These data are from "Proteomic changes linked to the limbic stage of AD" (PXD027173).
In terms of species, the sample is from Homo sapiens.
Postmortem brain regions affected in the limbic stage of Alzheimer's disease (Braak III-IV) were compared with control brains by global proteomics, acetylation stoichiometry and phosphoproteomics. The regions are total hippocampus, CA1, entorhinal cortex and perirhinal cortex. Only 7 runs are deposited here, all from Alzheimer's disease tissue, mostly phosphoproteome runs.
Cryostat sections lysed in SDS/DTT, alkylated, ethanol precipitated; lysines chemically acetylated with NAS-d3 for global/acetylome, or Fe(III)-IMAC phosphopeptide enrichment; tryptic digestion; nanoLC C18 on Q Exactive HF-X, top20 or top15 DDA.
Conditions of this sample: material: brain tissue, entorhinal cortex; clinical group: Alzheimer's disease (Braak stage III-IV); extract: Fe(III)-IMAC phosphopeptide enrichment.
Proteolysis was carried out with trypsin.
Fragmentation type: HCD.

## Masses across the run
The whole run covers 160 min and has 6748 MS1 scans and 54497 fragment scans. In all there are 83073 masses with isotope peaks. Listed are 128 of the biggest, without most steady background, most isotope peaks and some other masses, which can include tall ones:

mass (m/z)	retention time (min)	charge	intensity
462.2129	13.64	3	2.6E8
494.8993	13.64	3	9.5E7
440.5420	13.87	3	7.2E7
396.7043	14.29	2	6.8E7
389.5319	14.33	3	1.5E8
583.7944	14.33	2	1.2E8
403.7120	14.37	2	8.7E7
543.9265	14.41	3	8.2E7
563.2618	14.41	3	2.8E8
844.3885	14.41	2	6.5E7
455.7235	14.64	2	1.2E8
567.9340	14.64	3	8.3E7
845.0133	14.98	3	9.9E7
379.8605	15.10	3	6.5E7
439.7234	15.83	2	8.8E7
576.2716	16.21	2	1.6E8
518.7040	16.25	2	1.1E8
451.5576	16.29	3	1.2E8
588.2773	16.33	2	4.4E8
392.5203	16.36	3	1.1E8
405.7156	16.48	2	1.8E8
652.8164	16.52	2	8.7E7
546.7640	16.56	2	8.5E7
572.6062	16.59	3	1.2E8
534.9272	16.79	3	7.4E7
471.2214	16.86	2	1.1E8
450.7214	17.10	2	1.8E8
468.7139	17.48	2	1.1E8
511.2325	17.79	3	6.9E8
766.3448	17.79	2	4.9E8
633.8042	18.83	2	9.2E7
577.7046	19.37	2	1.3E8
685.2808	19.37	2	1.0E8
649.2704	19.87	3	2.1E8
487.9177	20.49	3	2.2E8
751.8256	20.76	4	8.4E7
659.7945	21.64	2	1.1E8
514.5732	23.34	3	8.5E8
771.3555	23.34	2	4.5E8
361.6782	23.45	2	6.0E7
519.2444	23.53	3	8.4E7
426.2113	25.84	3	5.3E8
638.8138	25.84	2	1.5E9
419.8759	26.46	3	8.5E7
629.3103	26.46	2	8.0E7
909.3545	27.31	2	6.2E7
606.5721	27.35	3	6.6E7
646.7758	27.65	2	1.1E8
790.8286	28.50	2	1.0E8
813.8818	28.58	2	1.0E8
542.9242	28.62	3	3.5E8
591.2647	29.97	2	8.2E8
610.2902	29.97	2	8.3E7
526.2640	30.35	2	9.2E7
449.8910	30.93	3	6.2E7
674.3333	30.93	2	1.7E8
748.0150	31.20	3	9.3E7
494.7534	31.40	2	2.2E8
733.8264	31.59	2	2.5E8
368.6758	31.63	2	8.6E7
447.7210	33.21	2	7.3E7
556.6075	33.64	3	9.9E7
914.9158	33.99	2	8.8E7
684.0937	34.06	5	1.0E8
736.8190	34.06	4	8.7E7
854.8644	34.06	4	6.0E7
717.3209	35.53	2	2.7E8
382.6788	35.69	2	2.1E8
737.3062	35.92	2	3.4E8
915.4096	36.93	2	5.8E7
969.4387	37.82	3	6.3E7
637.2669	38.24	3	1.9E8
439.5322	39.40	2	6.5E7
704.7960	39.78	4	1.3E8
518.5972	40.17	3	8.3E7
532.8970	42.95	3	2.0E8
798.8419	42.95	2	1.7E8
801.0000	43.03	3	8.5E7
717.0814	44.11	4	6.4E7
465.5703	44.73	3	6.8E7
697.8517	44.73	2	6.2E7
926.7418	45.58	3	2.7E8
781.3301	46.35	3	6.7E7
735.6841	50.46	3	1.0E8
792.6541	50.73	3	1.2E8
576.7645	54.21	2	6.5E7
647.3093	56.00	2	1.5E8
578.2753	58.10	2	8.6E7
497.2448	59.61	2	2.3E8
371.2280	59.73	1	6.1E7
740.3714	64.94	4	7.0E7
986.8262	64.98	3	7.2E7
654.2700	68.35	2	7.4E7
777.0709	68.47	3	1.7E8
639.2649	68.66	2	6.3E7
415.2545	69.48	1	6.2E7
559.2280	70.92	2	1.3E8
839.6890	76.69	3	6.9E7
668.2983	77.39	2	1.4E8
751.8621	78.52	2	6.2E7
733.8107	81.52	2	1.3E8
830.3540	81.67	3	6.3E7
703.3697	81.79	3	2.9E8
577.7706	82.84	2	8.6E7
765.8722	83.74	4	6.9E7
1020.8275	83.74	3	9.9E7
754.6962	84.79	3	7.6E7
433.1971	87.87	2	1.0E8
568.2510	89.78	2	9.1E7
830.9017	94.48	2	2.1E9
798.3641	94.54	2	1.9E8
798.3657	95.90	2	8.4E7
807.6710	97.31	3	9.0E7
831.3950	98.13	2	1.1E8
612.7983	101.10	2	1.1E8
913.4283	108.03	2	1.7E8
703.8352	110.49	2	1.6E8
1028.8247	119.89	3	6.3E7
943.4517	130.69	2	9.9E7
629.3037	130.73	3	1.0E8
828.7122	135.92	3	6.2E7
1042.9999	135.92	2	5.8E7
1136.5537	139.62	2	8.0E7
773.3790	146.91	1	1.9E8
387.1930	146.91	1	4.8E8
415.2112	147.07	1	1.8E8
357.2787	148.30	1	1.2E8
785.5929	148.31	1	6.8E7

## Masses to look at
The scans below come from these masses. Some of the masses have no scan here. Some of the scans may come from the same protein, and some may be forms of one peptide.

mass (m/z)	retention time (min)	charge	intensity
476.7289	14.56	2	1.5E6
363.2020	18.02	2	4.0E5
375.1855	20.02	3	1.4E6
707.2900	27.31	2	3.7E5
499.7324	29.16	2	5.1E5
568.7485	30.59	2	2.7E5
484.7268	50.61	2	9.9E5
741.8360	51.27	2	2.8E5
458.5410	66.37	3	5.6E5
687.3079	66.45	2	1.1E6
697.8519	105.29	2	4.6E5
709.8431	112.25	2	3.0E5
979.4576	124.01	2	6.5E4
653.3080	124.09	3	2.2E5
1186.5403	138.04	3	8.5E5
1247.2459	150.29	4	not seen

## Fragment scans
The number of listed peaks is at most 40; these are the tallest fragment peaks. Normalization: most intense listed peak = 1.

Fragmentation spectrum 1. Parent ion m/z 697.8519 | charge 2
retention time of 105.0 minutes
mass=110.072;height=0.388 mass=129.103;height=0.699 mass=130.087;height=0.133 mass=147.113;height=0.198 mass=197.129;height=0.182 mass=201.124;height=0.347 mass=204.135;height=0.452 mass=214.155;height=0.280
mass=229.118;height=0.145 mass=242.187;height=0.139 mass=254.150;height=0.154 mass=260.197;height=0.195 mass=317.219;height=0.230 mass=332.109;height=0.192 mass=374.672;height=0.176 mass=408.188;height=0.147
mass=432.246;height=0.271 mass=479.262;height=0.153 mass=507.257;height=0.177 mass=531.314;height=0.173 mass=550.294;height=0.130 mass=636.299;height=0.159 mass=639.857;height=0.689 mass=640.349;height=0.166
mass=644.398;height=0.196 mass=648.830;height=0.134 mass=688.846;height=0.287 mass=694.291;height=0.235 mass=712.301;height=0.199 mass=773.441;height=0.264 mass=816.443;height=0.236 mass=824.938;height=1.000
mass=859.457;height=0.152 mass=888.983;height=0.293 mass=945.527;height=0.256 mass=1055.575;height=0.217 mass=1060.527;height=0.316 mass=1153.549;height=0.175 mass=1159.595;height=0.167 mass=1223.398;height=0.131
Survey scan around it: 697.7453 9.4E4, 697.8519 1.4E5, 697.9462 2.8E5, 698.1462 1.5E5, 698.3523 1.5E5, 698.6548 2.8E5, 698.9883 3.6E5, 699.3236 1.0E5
Interpretation: QLGGS[+79.9663]VELVDIGK
Probability: 99%
Protein: Cytosolic non-specific dipeptidase (CNDP2, Q96KP4)
Peaks accounted for:
129.103,y1-H2O
204.135,y2
688.846,p-H2O++
214.155,a2
432.246,y4
773.441,y7
317.219,y3
1055.575,y11-H3PO4
147.113,y1
644.398,y6
1153.549,y11
531.314,y5
130.087,y1-NH3

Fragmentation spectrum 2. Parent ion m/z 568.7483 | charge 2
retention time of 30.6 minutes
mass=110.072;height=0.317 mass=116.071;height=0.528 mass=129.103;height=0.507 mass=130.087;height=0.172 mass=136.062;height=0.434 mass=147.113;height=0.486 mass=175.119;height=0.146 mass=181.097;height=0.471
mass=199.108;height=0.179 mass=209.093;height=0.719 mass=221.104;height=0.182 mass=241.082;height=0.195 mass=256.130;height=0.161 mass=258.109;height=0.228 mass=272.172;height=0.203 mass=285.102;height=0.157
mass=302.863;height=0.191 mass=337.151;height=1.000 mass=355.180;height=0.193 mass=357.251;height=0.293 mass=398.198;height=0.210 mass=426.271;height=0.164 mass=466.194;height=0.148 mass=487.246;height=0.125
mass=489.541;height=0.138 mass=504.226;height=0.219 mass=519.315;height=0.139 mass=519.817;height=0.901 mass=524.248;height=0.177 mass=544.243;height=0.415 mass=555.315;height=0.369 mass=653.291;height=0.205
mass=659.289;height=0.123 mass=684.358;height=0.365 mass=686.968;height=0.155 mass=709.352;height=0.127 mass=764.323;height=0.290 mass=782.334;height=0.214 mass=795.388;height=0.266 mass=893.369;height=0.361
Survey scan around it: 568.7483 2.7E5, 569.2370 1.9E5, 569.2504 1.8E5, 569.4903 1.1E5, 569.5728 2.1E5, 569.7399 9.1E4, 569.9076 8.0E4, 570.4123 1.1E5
Interpretation: EPQEES[+79.9663]PLK
Probability: 99%
Protein: Bcl-2-associated transcription factor 1 (BCLAF1, Q9NYF8)
Peaks accounted for:
337.151,b3-H2O
209.093,b2-H2O
129.103,y1-H2O
147.113,y1
555.315,y5-H3PO4
684.358,y6-H3PO4
893.369,y7-NH3
357.251,y3
764.323,y6-H2O
258.109,internal QE
504.226,y8++
782.334,y6
653.291,y5
199.108,a2
524.248,y4
130.087,y1-NH3
426.271,y4-H3PO4
466.194,b4-H2O

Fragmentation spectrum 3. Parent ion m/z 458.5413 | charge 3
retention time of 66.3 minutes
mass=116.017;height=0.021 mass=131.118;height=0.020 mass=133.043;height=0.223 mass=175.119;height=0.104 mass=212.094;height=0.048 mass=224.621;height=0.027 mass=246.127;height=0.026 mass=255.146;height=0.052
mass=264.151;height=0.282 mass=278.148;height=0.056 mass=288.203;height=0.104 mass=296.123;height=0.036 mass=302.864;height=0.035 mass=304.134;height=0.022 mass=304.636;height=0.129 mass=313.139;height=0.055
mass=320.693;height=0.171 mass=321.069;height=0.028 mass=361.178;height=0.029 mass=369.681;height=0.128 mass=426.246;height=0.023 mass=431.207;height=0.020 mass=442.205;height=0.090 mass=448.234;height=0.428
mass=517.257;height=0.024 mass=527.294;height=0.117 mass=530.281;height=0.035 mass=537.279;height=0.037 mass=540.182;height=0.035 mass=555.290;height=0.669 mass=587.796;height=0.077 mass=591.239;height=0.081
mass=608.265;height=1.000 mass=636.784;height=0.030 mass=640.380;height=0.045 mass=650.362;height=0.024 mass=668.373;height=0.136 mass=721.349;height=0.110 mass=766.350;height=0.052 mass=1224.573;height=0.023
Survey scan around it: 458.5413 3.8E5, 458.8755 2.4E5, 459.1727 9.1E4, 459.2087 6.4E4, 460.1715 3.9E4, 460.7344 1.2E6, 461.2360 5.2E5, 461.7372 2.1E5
Interpretation: TDRS[+79.9663]ILC[+57.0215]C[+57.0215]LR
Probability: 99%
Protein: Prostaglandin E synthase 3 (PTGES3, Q15185)
Peaks accounted for:
608.265,y4
555.290,b5-H3PO4
448.234,y3
133.043,imm C(cam)
668.373,b6-H3PO4
304.636,y4++
721.349,y5
288.203,y2
175.119,y1
442.205,b4-H3PO4
591.239,y4-NH3
587.796,y9-H3PO4++
278.148,b5-H3PO4++
766.350,b6
296.123,y4-NH3++
530.281,y8-H3PO4++
540.182,b4
636.784,y9++
361.178,y5++
321.069,internal C[+57.0215]C[+57.0215]
224.621,y3++
431.207,y3-NH3

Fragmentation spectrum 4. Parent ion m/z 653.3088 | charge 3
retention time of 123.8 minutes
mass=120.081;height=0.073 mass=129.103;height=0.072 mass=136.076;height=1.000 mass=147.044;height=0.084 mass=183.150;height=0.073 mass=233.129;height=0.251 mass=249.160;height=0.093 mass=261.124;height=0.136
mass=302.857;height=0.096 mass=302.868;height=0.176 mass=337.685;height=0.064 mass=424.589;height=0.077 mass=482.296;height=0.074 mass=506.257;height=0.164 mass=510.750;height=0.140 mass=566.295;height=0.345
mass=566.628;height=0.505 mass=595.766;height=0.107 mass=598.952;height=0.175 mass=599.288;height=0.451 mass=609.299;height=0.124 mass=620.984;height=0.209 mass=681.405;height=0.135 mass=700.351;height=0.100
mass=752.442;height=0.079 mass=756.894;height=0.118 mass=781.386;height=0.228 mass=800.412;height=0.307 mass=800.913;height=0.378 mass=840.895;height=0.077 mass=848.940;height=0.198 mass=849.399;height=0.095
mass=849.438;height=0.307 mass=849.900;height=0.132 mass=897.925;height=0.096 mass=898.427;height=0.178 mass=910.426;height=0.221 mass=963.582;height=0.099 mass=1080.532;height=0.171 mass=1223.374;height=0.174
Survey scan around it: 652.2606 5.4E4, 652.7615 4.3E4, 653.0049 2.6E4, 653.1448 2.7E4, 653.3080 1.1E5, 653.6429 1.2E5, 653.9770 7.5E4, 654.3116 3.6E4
Interpretation: YPSLS[+79.9663]LHGIEGAFSGSGAK
Probability: 99%
Protein: Cytosolic non-specific dipeptidase (CNDP2, Q96KP4)
Peaks accounted for:
136.076,imm Y
800.913,y17-H3PO4++ isotope
849.438,y18-H3PO4++ isotope
800.412,y17-H3PO4++
233.129,a2
781.386,y9
910.426,y10
848.940,y18-H3PO4++
898.427,y18++ isotope
598.952,y18+++
1080.532,y12
506.257,y6
261.124,b2
849.900,y17++ isotope
609.299,y13++
756.894,y16-H3PO4++
700.351,y15-H3PO4++
897.925,y18++
849.399,y17++
120.081,imm F
129.103,y1-H2O

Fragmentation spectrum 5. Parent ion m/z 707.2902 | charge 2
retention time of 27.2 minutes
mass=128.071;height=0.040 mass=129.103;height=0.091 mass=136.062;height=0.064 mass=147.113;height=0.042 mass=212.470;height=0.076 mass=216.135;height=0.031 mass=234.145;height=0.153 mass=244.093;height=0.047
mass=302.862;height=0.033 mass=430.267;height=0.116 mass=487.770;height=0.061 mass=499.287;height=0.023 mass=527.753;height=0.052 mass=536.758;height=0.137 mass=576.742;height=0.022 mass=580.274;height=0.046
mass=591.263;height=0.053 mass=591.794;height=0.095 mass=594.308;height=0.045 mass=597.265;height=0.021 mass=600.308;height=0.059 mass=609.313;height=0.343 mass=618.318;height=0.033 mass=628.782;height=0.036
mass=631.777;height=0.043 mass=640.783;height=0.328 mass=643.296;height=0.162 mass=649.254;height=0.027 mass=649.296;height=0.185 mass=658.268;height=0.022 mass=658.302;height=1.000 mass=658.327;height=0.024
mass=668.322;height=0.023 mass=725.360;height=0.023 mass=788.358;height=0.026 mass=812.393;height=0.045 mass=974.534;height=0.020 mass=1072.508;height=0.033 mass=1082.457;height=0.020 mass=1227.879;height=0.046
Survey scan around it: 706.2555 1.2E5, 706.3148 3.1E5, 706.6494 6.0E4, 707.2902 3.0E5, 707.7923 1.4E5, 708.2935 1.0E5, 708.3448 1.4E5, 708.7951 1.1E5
Interpretation: S[+79.9663]SSPYSKS[+79.9663]PVSK
Probability: 65%
Could also be: SS[+79.9663]SPYSKS[+79.9663]PVSK, 25%; SSS[+79.9663]PYSKS[+79.9663]PVSK, 10%
Too few site-determining ions to place the modification firmly.
Protein: Bcl-2-associated transcription factor 1 (BCLAF1, Q9NYF8)
Peaks accounted for (best match):
658.302,p-H3PO4++
234.145,y2
536.758,y9++
430.267,y4
129.103,y1-H2O
487.770,y9-H3PO4++
527.753,y9-H2O++
244.093,b3-H3PO4
580.274,y10++
812.393,y7
147.113,y1
1072.508,y9
216.135,y2-H2O
499.287,y5-H3PO4
725.360,y6
597.265,y5
974.534,y9-H3PO4
1082.457,b10-H3PO4

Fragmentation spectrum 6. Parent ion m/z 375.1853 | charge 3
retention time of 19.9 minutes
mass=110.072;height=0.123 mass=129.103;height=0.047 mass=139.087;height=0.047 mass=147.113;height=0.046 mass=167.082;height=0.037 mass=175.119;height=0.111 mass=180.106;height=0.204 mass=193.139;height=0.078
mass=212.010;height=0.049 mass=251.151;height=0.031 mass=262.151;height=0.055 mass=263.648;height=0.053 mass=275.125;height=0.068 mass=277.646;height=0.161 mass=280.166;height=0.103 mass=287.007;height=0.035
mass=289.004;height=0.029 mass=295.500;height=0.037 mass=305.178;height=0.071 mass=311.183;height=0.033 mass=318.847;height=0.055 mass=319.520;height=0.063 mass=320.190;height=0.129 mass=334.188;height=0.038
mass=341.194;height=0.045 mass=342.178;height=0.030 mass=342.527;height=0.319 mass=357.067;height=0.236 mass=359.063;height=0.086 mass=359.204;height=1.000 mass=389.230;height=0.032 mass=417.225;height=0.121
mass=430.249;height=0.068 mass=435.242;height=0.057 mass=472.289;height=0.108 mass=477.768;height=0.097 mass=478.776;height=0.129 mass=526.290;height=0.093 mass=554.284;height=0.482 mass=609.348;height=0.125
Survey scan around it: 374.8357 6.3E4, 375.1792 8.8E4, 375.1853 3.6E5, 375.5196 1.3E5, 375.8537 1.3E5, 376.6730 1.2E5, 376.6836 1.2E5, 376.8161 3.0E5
Interpretation: S[+79.9663]PIHHIPSR
Probability: 99%
Protein: Bcl-2-associated transcription factor 1 (BCLAF1, Q9NYF8)
Peaks accounted for:
359.204,y3
554.284,b5-H3PO4
342.527,p-H3PO4+++
180.106,y3++
277.646,b5-H3PO4++
478.776,y8++
609.348,y5
110.072,imm H
417.225,b4-H3PO4
175.119,y1
472.289,y4
280.166,b3-H3PO4
305.178,y5++
275.125,internal HH
430.249,y7++
319.520,y8+++
262.151,y2
341.194,y3-H2O
334.188,b6-H3PO4++
167.082,b2-H3PO4
251.151,internal IH
342.178,y3-NH3

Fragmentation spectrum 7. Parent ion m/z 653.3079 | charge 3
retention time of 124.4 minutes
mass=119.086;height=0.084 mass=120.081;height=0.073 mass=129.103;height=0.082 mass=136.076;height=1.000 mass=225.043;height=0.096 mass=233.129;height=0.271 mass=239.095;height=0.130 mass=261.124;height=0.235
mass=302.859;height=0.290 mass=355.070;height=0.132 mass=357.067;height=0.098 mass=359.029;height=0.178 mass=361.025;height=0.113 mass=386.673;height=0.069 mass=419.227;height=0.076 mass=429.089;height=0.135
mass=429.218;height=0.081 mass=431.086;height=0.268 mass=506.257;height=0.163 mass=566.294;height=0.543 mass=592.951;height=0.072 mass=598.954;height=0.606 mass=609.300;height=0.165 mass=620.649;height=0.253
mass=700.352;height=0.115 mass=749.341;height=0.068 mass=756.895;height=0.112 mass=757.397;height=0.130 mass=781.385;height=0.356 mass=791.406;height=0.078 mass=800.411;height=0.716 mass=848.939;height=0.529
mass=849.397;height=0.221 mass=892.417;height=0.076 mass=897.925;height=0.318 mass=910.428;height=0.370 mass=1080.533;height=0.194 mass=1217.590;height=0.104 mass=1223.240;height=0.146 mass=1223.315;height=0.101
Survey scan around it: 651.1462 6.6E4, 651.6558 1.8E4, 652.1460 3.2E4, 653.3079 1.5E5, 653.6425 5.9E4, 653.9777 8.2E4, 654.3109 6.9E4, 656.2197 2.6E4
The same precursor as scan 4. The peaks in common include scan 4's y6, y9, y10, y12, y13++, y17++, y18++ and y18+++.
Interpretation: YPSLS[+79.9663]LHGIEGAFSGSGAK
Probability: 99%
Protein: Cytosolic non-specific dipeptidase (CNDP2, Q96KP4)
Peaks accounted for:
136.076,imm Y
800.411,y17-H3PO4++
598.954,y18+++
848.939,y18-H3PO4++
910.428,y10
781.385,y9
897.925,y18++
233.129,a2
620.649,p-H3PO4+++
261.124,b2
849.397,y17++
1080.533,y12
609.300,y13++
506.257,y6
757.397,y16-H3PO4++ isotope
700.352,y15-H3PO4++
756.895,y16-H3PO4++
1217.590,y13
129.103,y1-H2O
892.417,y10-H2O
419.227,y5
120.081,imm F
749.341,y15++

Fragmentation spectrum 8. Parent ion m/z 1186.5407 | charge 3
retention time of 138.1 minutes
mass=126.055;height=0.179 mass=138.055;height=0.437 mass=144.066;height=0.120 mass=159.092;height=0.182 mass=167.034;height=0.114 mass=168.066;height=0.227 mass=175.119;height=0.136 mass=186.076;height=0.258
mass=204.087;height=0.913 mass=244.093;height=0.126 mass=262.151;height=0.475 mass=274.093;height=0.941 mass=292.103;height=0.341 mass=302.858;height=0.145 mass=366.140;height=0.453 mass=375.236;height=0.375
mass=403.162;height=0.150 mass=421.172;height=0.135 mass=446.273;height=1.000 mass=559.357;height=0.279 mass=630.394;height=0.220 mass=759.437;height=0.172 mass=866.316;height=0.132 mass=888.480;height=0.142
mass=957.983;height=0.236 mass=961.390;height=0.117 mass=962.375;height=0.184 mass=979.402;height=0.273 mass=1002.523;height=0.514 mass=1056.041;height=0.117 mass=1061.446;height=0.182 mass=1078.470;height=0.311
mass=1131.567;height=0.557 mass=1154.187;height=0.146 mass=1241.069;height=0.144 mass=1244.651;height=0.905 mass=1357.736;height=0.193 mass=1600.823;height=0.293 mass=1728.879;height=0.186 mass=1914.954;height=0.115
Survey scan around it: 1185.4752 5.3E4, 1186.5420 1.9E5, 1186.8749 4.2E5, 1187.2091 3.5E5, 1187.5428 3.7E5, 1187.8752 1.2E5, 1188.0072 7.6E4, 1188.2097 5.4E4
Interpretation: EYQENSDIVSDS[+79.9663]PVWQDQILENEEAIALSR
Probability: 95%
Could also be: EYQENSDIVS[+79.9663]DSPVWQDQILENEEAIALSR, 5%
Too few site-determining ions to place the modification firmly.
Protein: Rab proteins geranylgeranyltransferase component A 1 (CHM, P24386)
Peaks accounted for (best match):
446.273,y4
1244.651,y11
1131.567,y10
1002.523,y9
262.151,y2
375.236,y3
1078.470,b9
1600.823,y14
559.357,y5
979.402,b8
957.983,y16++
630.394,y6
1357.736,y12
1728.879,y15
962.375,b8-NH3
1061.446,b9-NH3
159.092,imm W
759.437,y7
403.162,b3-H2O
888.480,y8
175.119,y1
421.172,b3
866.316,b7
244.093,internal EN
961.390,b8-H2O
1056.041,y18++
1914.954,y16

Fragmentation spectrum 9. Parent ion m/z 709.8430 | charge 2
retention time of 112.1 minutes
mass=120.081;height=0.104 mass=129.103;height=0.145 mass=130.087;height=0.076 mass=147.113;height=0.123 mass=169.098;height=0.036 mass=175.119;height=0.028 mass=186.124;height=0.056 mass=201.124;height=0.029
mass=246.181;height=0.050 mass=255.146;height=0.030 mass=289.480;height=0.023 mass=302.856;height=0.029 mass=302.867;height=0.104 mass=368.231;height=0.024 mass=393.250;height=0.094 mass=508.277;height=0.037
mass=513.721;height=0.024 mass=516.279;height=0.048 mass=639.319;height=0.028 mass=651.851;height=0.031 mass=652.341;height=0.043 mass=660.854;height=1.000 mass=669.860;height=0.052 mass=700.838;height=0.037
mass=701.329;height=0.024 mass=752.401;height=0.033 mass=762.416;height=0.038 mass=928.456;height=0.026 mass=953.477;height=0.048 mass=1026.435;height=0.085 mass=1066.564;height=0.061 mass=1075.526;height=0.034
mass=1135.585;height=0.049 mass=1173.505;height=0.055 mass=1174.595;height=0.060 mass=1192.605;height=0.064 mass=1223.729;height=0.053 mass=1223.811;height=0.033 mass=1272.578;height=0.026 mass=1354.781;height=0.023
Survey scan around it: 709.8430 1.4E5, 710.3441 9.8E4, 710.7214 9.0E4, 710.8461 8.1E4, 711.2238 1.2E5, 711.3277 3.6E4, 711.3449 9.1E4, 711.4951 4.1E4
Interpretation: KGS[+79.9663]LSNLMDFVK
Probability: 99%
Protein: Cytosolic phospholipase A2 gamma (PLA2G4C, Q9UP65)
Peaks accounted for:
660.854,p-H3PO4++
129.103,y1-H2O
147.113,y1
120.081,imm F
393.250,y3
1026.435,b9
130.087,y1-NH3
1192.605,y11-H3PO4
1066.564,y9
1174.595,b11-H3PO4
186.124,b2
1173.505,b10
246.181,y2
1135.585,y10-H3PO4
953.477,y8
508.277,y4
700.838,p-H2O++
169.098,b2-NH3
1075.526,b10-H3PO4
752.401,y6
255.146,b3-H3PO4
201.124,internal LS
639.319,y5
928.456,b9-H3PO4
1272.578,b11
513.721,b9++
368.231,b4-H3PO4
701.329,p-NH3++

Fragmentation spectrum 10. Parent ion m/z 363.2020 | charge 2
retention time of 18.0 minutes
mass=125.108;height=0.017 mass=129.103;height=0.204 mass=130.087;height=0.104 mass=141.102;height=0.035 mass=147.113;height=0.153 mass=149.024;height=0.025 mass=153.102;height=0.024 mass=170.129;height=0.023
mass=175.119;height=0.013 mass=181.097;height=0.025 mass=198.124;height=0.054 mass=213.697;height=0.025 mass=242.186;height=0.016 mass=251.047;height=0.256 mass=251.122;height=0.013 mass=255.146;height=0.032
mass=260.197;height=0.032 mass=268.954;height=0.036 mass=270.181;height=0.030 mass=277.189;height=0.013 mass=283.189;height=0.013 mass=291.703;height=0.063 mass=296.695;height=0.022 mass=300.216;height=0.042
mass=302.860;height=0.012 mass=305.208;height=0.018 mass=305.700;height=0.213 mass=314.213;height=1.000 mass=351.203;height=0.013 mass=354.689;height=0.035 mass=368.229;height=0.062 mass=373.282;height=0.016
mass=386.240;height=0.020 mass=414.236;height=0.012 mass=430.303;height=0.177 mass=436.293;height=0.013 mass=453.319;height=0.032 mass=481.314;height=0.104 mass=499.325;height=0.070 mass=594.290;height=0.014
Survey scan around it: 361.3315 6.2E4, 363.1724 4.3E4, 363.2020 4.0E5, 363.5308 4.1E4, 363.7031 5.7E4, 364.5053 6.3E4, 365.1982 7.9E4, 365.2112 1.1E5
Interpretation: unidentified

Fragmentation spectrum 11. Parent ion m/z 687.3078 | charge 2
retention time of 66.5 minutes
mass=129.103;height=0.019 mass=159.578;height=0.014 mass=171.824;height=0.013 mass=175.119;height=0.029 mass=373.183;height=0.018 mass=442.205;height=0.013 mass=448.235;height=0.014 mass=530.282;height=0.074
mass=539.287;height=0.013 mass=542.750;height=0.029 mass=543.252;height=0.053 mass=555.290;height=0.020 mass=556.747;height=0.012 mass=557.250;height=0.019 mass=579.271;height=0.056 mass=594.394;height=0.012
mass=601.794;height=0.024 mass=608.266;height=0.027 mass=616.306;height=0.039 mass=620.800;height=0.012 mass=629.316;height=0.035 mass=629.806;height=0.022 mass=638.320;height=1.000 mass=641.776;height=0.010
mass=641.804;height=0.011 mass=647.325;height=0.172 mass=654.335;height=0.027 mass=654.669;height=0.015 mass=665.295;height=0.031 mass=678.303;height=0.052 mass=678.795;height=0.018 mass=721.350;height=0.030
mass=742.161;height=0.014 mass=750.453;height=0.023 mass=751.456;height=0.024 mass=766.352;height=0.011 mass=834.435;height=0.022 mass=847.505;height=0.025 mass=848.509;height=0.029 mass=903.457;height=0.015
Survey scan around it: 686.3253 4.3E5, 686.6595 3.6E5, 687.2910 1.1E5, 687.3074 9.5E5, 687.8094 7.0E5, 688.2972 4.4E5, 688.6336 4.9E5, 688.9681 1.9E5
The same neutral mass as scan 3, in a different charge state and at about the same time. Shared peaks include scan 3's b6, y1, y3, y4 and y5.
Interpretation: TDRS[+79.9663]ILC[+57.0215]C[+57.0215]LR
Probability: 99%
Protein: Prostaglandin E synthase 3 (PTGES3, Q15185)
Peaks accounted for:
638.320,p-H3PO4++
530.282,y8-H3PO4++
579.271,y8++
678.303,p-H2O++
721.350,y5
175.119,y1
608.266,y4
834.435,y6
555.290,b5-H3PO4
678.795,p-NH3++
373.183,b3
903.457,y7-H3PO4
448.235,y3
442.205,b4-H3PO4
766.352,b6

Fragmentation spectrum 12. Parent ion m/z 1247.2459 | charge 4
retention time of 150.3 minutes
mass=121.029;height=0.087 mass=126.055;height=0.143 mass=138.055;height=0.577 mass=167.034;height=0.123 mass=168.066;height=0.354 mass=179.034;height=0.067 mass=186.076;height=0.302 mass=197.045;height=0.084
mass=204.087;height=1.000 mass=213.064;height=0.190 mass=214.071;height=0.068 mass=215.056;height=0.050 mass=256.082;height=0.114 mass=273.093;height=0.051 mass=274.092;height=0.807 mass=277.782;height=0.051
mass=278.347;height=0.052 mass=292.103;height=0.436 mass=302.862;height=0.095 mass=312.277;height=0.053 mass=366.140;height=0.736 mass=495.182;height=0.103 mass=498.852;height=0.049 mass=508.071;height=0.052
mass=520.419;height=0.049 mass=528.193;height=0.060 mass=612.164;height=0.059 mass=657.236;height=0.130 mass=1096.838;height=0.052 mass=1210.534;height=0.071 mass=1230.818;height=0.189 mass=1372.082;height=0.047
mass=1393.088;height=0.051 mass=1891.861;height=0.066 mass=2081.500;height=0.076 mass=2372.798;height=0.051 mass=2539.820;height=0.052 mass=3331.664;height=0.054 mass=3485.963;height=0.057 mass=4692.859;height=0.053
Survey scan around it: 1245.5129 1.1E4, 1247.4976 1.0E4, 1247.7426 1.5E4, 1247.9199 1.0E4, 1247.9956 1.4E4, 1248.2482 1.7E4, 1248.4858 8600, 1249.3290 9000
Interpretation: no confident match

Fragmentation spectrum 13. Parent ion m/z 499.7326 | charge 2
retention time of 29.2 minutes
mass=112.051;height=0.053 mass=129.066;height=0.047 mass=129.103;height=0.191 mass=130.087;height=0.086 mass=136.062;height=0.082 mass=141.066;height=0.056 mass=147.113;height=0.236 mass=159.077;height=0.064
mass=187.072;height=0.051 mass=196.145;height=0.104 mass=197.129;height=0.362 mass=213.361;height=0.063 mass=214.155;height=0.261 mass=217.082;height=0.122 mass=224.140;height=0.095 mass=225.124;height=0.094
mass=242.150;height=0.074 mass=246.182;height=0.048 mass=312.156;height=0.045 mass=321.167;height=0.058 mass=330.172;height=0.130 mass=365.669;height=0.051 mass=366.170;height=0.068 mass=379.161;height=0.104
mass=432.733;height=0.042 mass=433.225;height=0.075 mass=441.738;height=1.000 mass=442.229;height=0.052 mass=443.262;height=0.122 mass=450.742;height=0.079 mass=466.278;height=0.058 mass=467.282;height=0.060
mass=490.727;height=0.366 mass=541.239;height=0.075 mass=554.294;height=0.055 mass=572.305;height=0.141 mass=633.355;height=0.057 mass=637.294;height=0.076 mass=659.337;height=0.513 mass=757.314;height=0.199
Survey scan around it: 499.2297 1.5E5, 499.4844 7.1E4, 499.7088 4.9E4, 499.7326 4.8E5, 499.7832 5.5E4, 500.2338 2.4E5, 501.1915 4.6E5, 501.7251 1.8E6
Interpretation: QLSES[+79.9663]QVK
Probability: 99%
Protein: Serine/threonine-protein phosphatase 2A catalytic subunit alpha isoform (PPP2CA, P67775)
Peaks accounted for:
659.337,y6-H3PO4
490.727,p-H2O++
214.155,a2
147.113,y1
757.314,y6
129.103,y1-H2O
572.305,y5-H3PO4
330.172,y6-H3PO4++
443.262,y4-H3PO4
217.082,internal SE
379.161,y6++
224.140,b2-H2O
225.124,b2-NH3
130.087,y1-NH3
450.742,p-H3PO4++
541.239,y4
242.150,b2
246.182,y2
312.156,b3-NH3

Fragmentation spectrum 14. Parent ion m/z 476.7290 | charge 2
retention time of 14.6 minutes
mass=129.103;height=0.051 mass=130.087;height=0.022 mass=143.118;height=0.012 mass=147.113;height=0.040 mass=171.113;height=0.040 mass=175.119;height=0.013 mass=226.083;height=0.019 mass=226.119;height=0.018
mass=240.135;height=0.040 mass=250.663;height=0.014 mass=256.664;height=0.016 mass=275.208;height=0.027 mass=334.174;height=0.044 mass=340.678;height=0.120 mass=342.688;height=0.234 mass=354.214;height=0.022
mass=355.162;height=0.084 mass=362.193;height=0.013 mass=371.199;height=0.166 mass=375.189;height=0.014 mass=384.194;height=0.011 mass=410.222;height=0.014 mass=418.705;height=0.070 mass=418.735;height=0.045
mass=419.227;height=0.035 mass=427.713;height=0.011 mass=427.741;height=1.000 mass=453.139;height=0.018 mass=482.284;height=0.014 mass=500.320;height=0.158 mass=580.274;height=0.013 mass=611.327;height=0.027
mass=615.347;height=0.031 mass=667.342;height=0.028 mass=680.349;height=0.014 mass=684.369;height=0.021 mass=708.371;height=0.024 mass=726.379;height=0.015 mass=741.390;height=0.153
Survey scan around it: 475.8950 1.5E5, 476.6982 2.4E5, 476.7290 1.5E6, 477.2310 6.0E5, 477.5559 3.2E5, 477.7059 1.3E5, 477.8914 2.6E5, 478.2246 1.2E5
Interpretation: LGS[+79.9663]DPQKK
Probability: 99%
Protein: Cytosolic non-specific dipeptidase (CNDP2, Q96KP4)
Peaks accounted for:
427.741,p-H3PO4++
342.688,y6-H3PO4++
371.199,y7-H3PO4++
500.320,y4
741.390,y7-H3PO4
355.162,b4-H3PO4
129.103,y1-H2O
171.113,b2
240.135,b3-H3PO4
147.113,y1
615.347,y5
275.208,y2
708.371,b7-H3PO4
130.087,y1-NH3
354.214,internal PQK
684.369,y6-H3PO4
453.139,b4
226.119,internal PQ
250.663,y4++
580.274,b6-H3PO4
143.118,a2

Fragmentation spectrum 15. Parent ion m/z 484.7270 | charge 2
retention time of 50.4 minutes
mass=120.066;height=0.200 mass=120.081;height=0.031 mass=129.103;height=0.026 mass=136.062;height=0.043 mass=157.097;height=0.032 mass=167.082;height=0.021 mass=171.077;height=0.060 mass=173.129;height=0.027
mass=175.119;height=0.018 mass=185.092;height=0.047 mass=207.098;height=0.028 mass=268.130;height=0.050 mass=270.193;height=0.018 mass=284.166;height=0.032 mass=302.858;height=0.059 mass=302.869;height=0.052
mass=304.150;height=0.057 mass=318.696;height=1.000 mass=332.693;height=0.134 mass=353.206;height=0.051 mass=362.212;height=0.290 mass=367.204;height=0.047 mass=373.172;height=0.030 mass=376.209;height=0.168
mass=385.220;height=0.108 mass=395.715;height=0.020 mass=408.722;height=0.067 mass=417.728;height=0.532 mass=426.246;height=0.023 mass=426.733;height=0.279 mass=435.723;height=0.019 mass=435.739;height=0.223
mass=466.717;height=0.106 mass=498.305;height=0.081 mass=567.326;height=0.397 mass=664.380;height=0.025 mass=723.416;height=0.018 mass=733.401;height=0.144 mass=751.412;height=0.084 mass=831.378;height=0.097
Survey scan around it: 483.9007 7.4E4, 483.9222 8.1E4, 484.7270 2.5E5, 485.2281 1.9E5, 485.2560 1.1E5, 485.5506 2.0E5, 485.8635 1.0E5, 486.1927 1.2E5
Interpretation: RIDIS[+79.9663]PST
Probability: 99%
Protein: Bcl-2-associated transcription factor 1 (BCLAF1, Q9NYF8) (or a close relative)
Peaks accounted for:
567.326,b5-H3PO4
435.739,p-H3PO4++
120.066,y1
376.209,b7-H3PO4++
332.693,b6-H3PO4++
385.220,b3
831.378,b7-H2O
751.412,b7-H3PO4
498.305,b4
304.150,y3
284.166,b5-H3PO4++
373.172,y4-H3PO4
207.098,y2
664.380,b6-H3PO4
270.193,b2

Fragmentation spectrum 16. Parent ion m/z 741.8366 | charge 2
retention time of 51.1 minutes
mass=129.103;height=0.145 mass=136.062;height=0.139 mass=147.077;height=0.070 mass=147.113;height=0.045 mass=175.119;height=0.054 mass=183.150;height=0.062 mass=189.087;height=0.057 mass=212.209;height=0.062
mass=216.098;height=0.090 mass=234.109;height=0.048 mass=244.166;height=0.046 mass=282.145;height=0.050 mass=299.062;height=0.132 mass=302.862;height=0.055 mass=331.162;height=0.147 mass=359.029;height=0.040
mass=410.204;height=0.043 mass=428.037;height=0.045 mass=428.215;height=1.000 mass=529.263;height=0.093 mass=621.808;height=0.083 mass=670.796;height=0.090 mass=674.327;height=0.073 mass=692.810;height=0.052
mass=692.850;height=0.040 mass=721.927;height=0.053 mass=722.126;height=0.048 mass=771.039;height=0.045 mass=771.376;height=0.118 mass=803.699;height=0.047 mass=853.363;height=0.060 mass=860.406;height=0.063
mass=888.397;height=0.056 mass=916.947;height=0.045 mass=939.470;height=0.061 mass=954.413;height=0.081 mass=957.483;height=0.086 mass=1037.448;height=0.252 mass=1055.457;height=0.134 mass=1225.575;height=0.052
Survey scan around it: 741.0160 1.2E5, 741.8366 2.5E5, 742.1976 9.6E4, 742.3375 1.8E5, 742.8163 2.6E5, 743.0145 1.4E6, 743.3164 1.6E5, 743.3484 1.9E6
Interpretation: SPHSPS[+79.9663]PIATPPSQ
Probability: 50%
Could also be: SPHS[+79.9663]PSPIATPPSQ, 20%; S[+79.9663]PHSPSPIATPPSQ, 15%
Too few site-determining ions to place the modification firmly.
Protein: Bcl-2-associated transcription factor 1 (BCLAF1, Q9NYF8)
Peaks accounted for (best match):
428.215,y4
1037.448,b10-H2O
331.162,y3
1055.457,b10
529.263,y5
216.098,y2-H2O
957.483,b10-H3PO4
954.413,b9
147.077,y1
282.145,internal PPS
234.109,y2
410.204,y4-H2O
692.850,p-H3PO4++

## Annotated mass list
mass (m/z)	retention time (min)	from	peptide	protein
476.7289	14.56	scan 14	LGS[+79.9663]DPQKK	CNDP2
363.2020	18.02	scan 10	unassigned	-
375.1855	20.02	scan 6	S[+79.9663]PIHHIPSR	BCLAF1
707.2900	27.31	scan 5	S[+79.9663]SSPYSKS[+79.9663]PVSK (site uncertain)	BCLAF1
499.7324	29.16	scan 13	QLSES[+79.9663]QVK	PPP2CA
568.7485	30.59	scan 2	EPQEES[+79.9663]PLK	BCLAF1
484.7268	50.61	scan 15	RIDIS[+79.9663]PST	BCLAF1 (or a close relative)
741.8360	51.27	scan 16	SPHSPS[+79.9663]PIATPPSQ (site uncertain)	BCLAF1
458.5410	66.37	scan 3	TDRS[+79.9663]ILC[+57.0215]C[+57.0215]LR	PTGES3
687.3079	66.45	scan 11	TDRS[+79.9663]ILC[+57.0215]C[+57.0215]LR	PTGES3
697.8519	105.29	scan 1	QLGGS[+79.9663]VELVDIGK	CNDP2
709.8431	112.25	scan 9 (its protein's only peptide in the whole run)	KGS[+79.9663]LSNLMDFVK	PLA2G4C (rests on one peptide)
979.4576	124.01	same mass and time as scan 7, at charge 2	YPSLS[+79.9663]LHGIEGAFSGSGAK	CNDP2
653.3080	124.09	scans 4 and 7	YPSLS[+79.9663]LHGIEGAFSGSGAK	CNDP2
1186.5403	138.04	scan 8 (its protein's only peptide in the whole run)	EYQENSDIVSDS[+79.9663]PVWQDQILENEEAIALSR (site uncertain)	CHM (rests on one peptide)
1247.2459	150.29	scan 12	unassigned	-

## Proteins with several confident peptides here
- Scans 1, 4, 7 and 14: 3 peptides of Cytosolic non-specific dipeptidase (CNDP2, Q96KP4). These scans cover residues 54-66, 85-92 and 311-329 of its 475 residues.
- Scans 2, 5, 6, 15 and 16: 5 peptides of Bcl-2-associated transcription factor 1 (BCLAF1, Q9NYF8). These scans cover residues 146-157, 172-180, 225-238, 290-298 and 654-661 of its 920 residues. 1 of the peptides could also come from a close relative.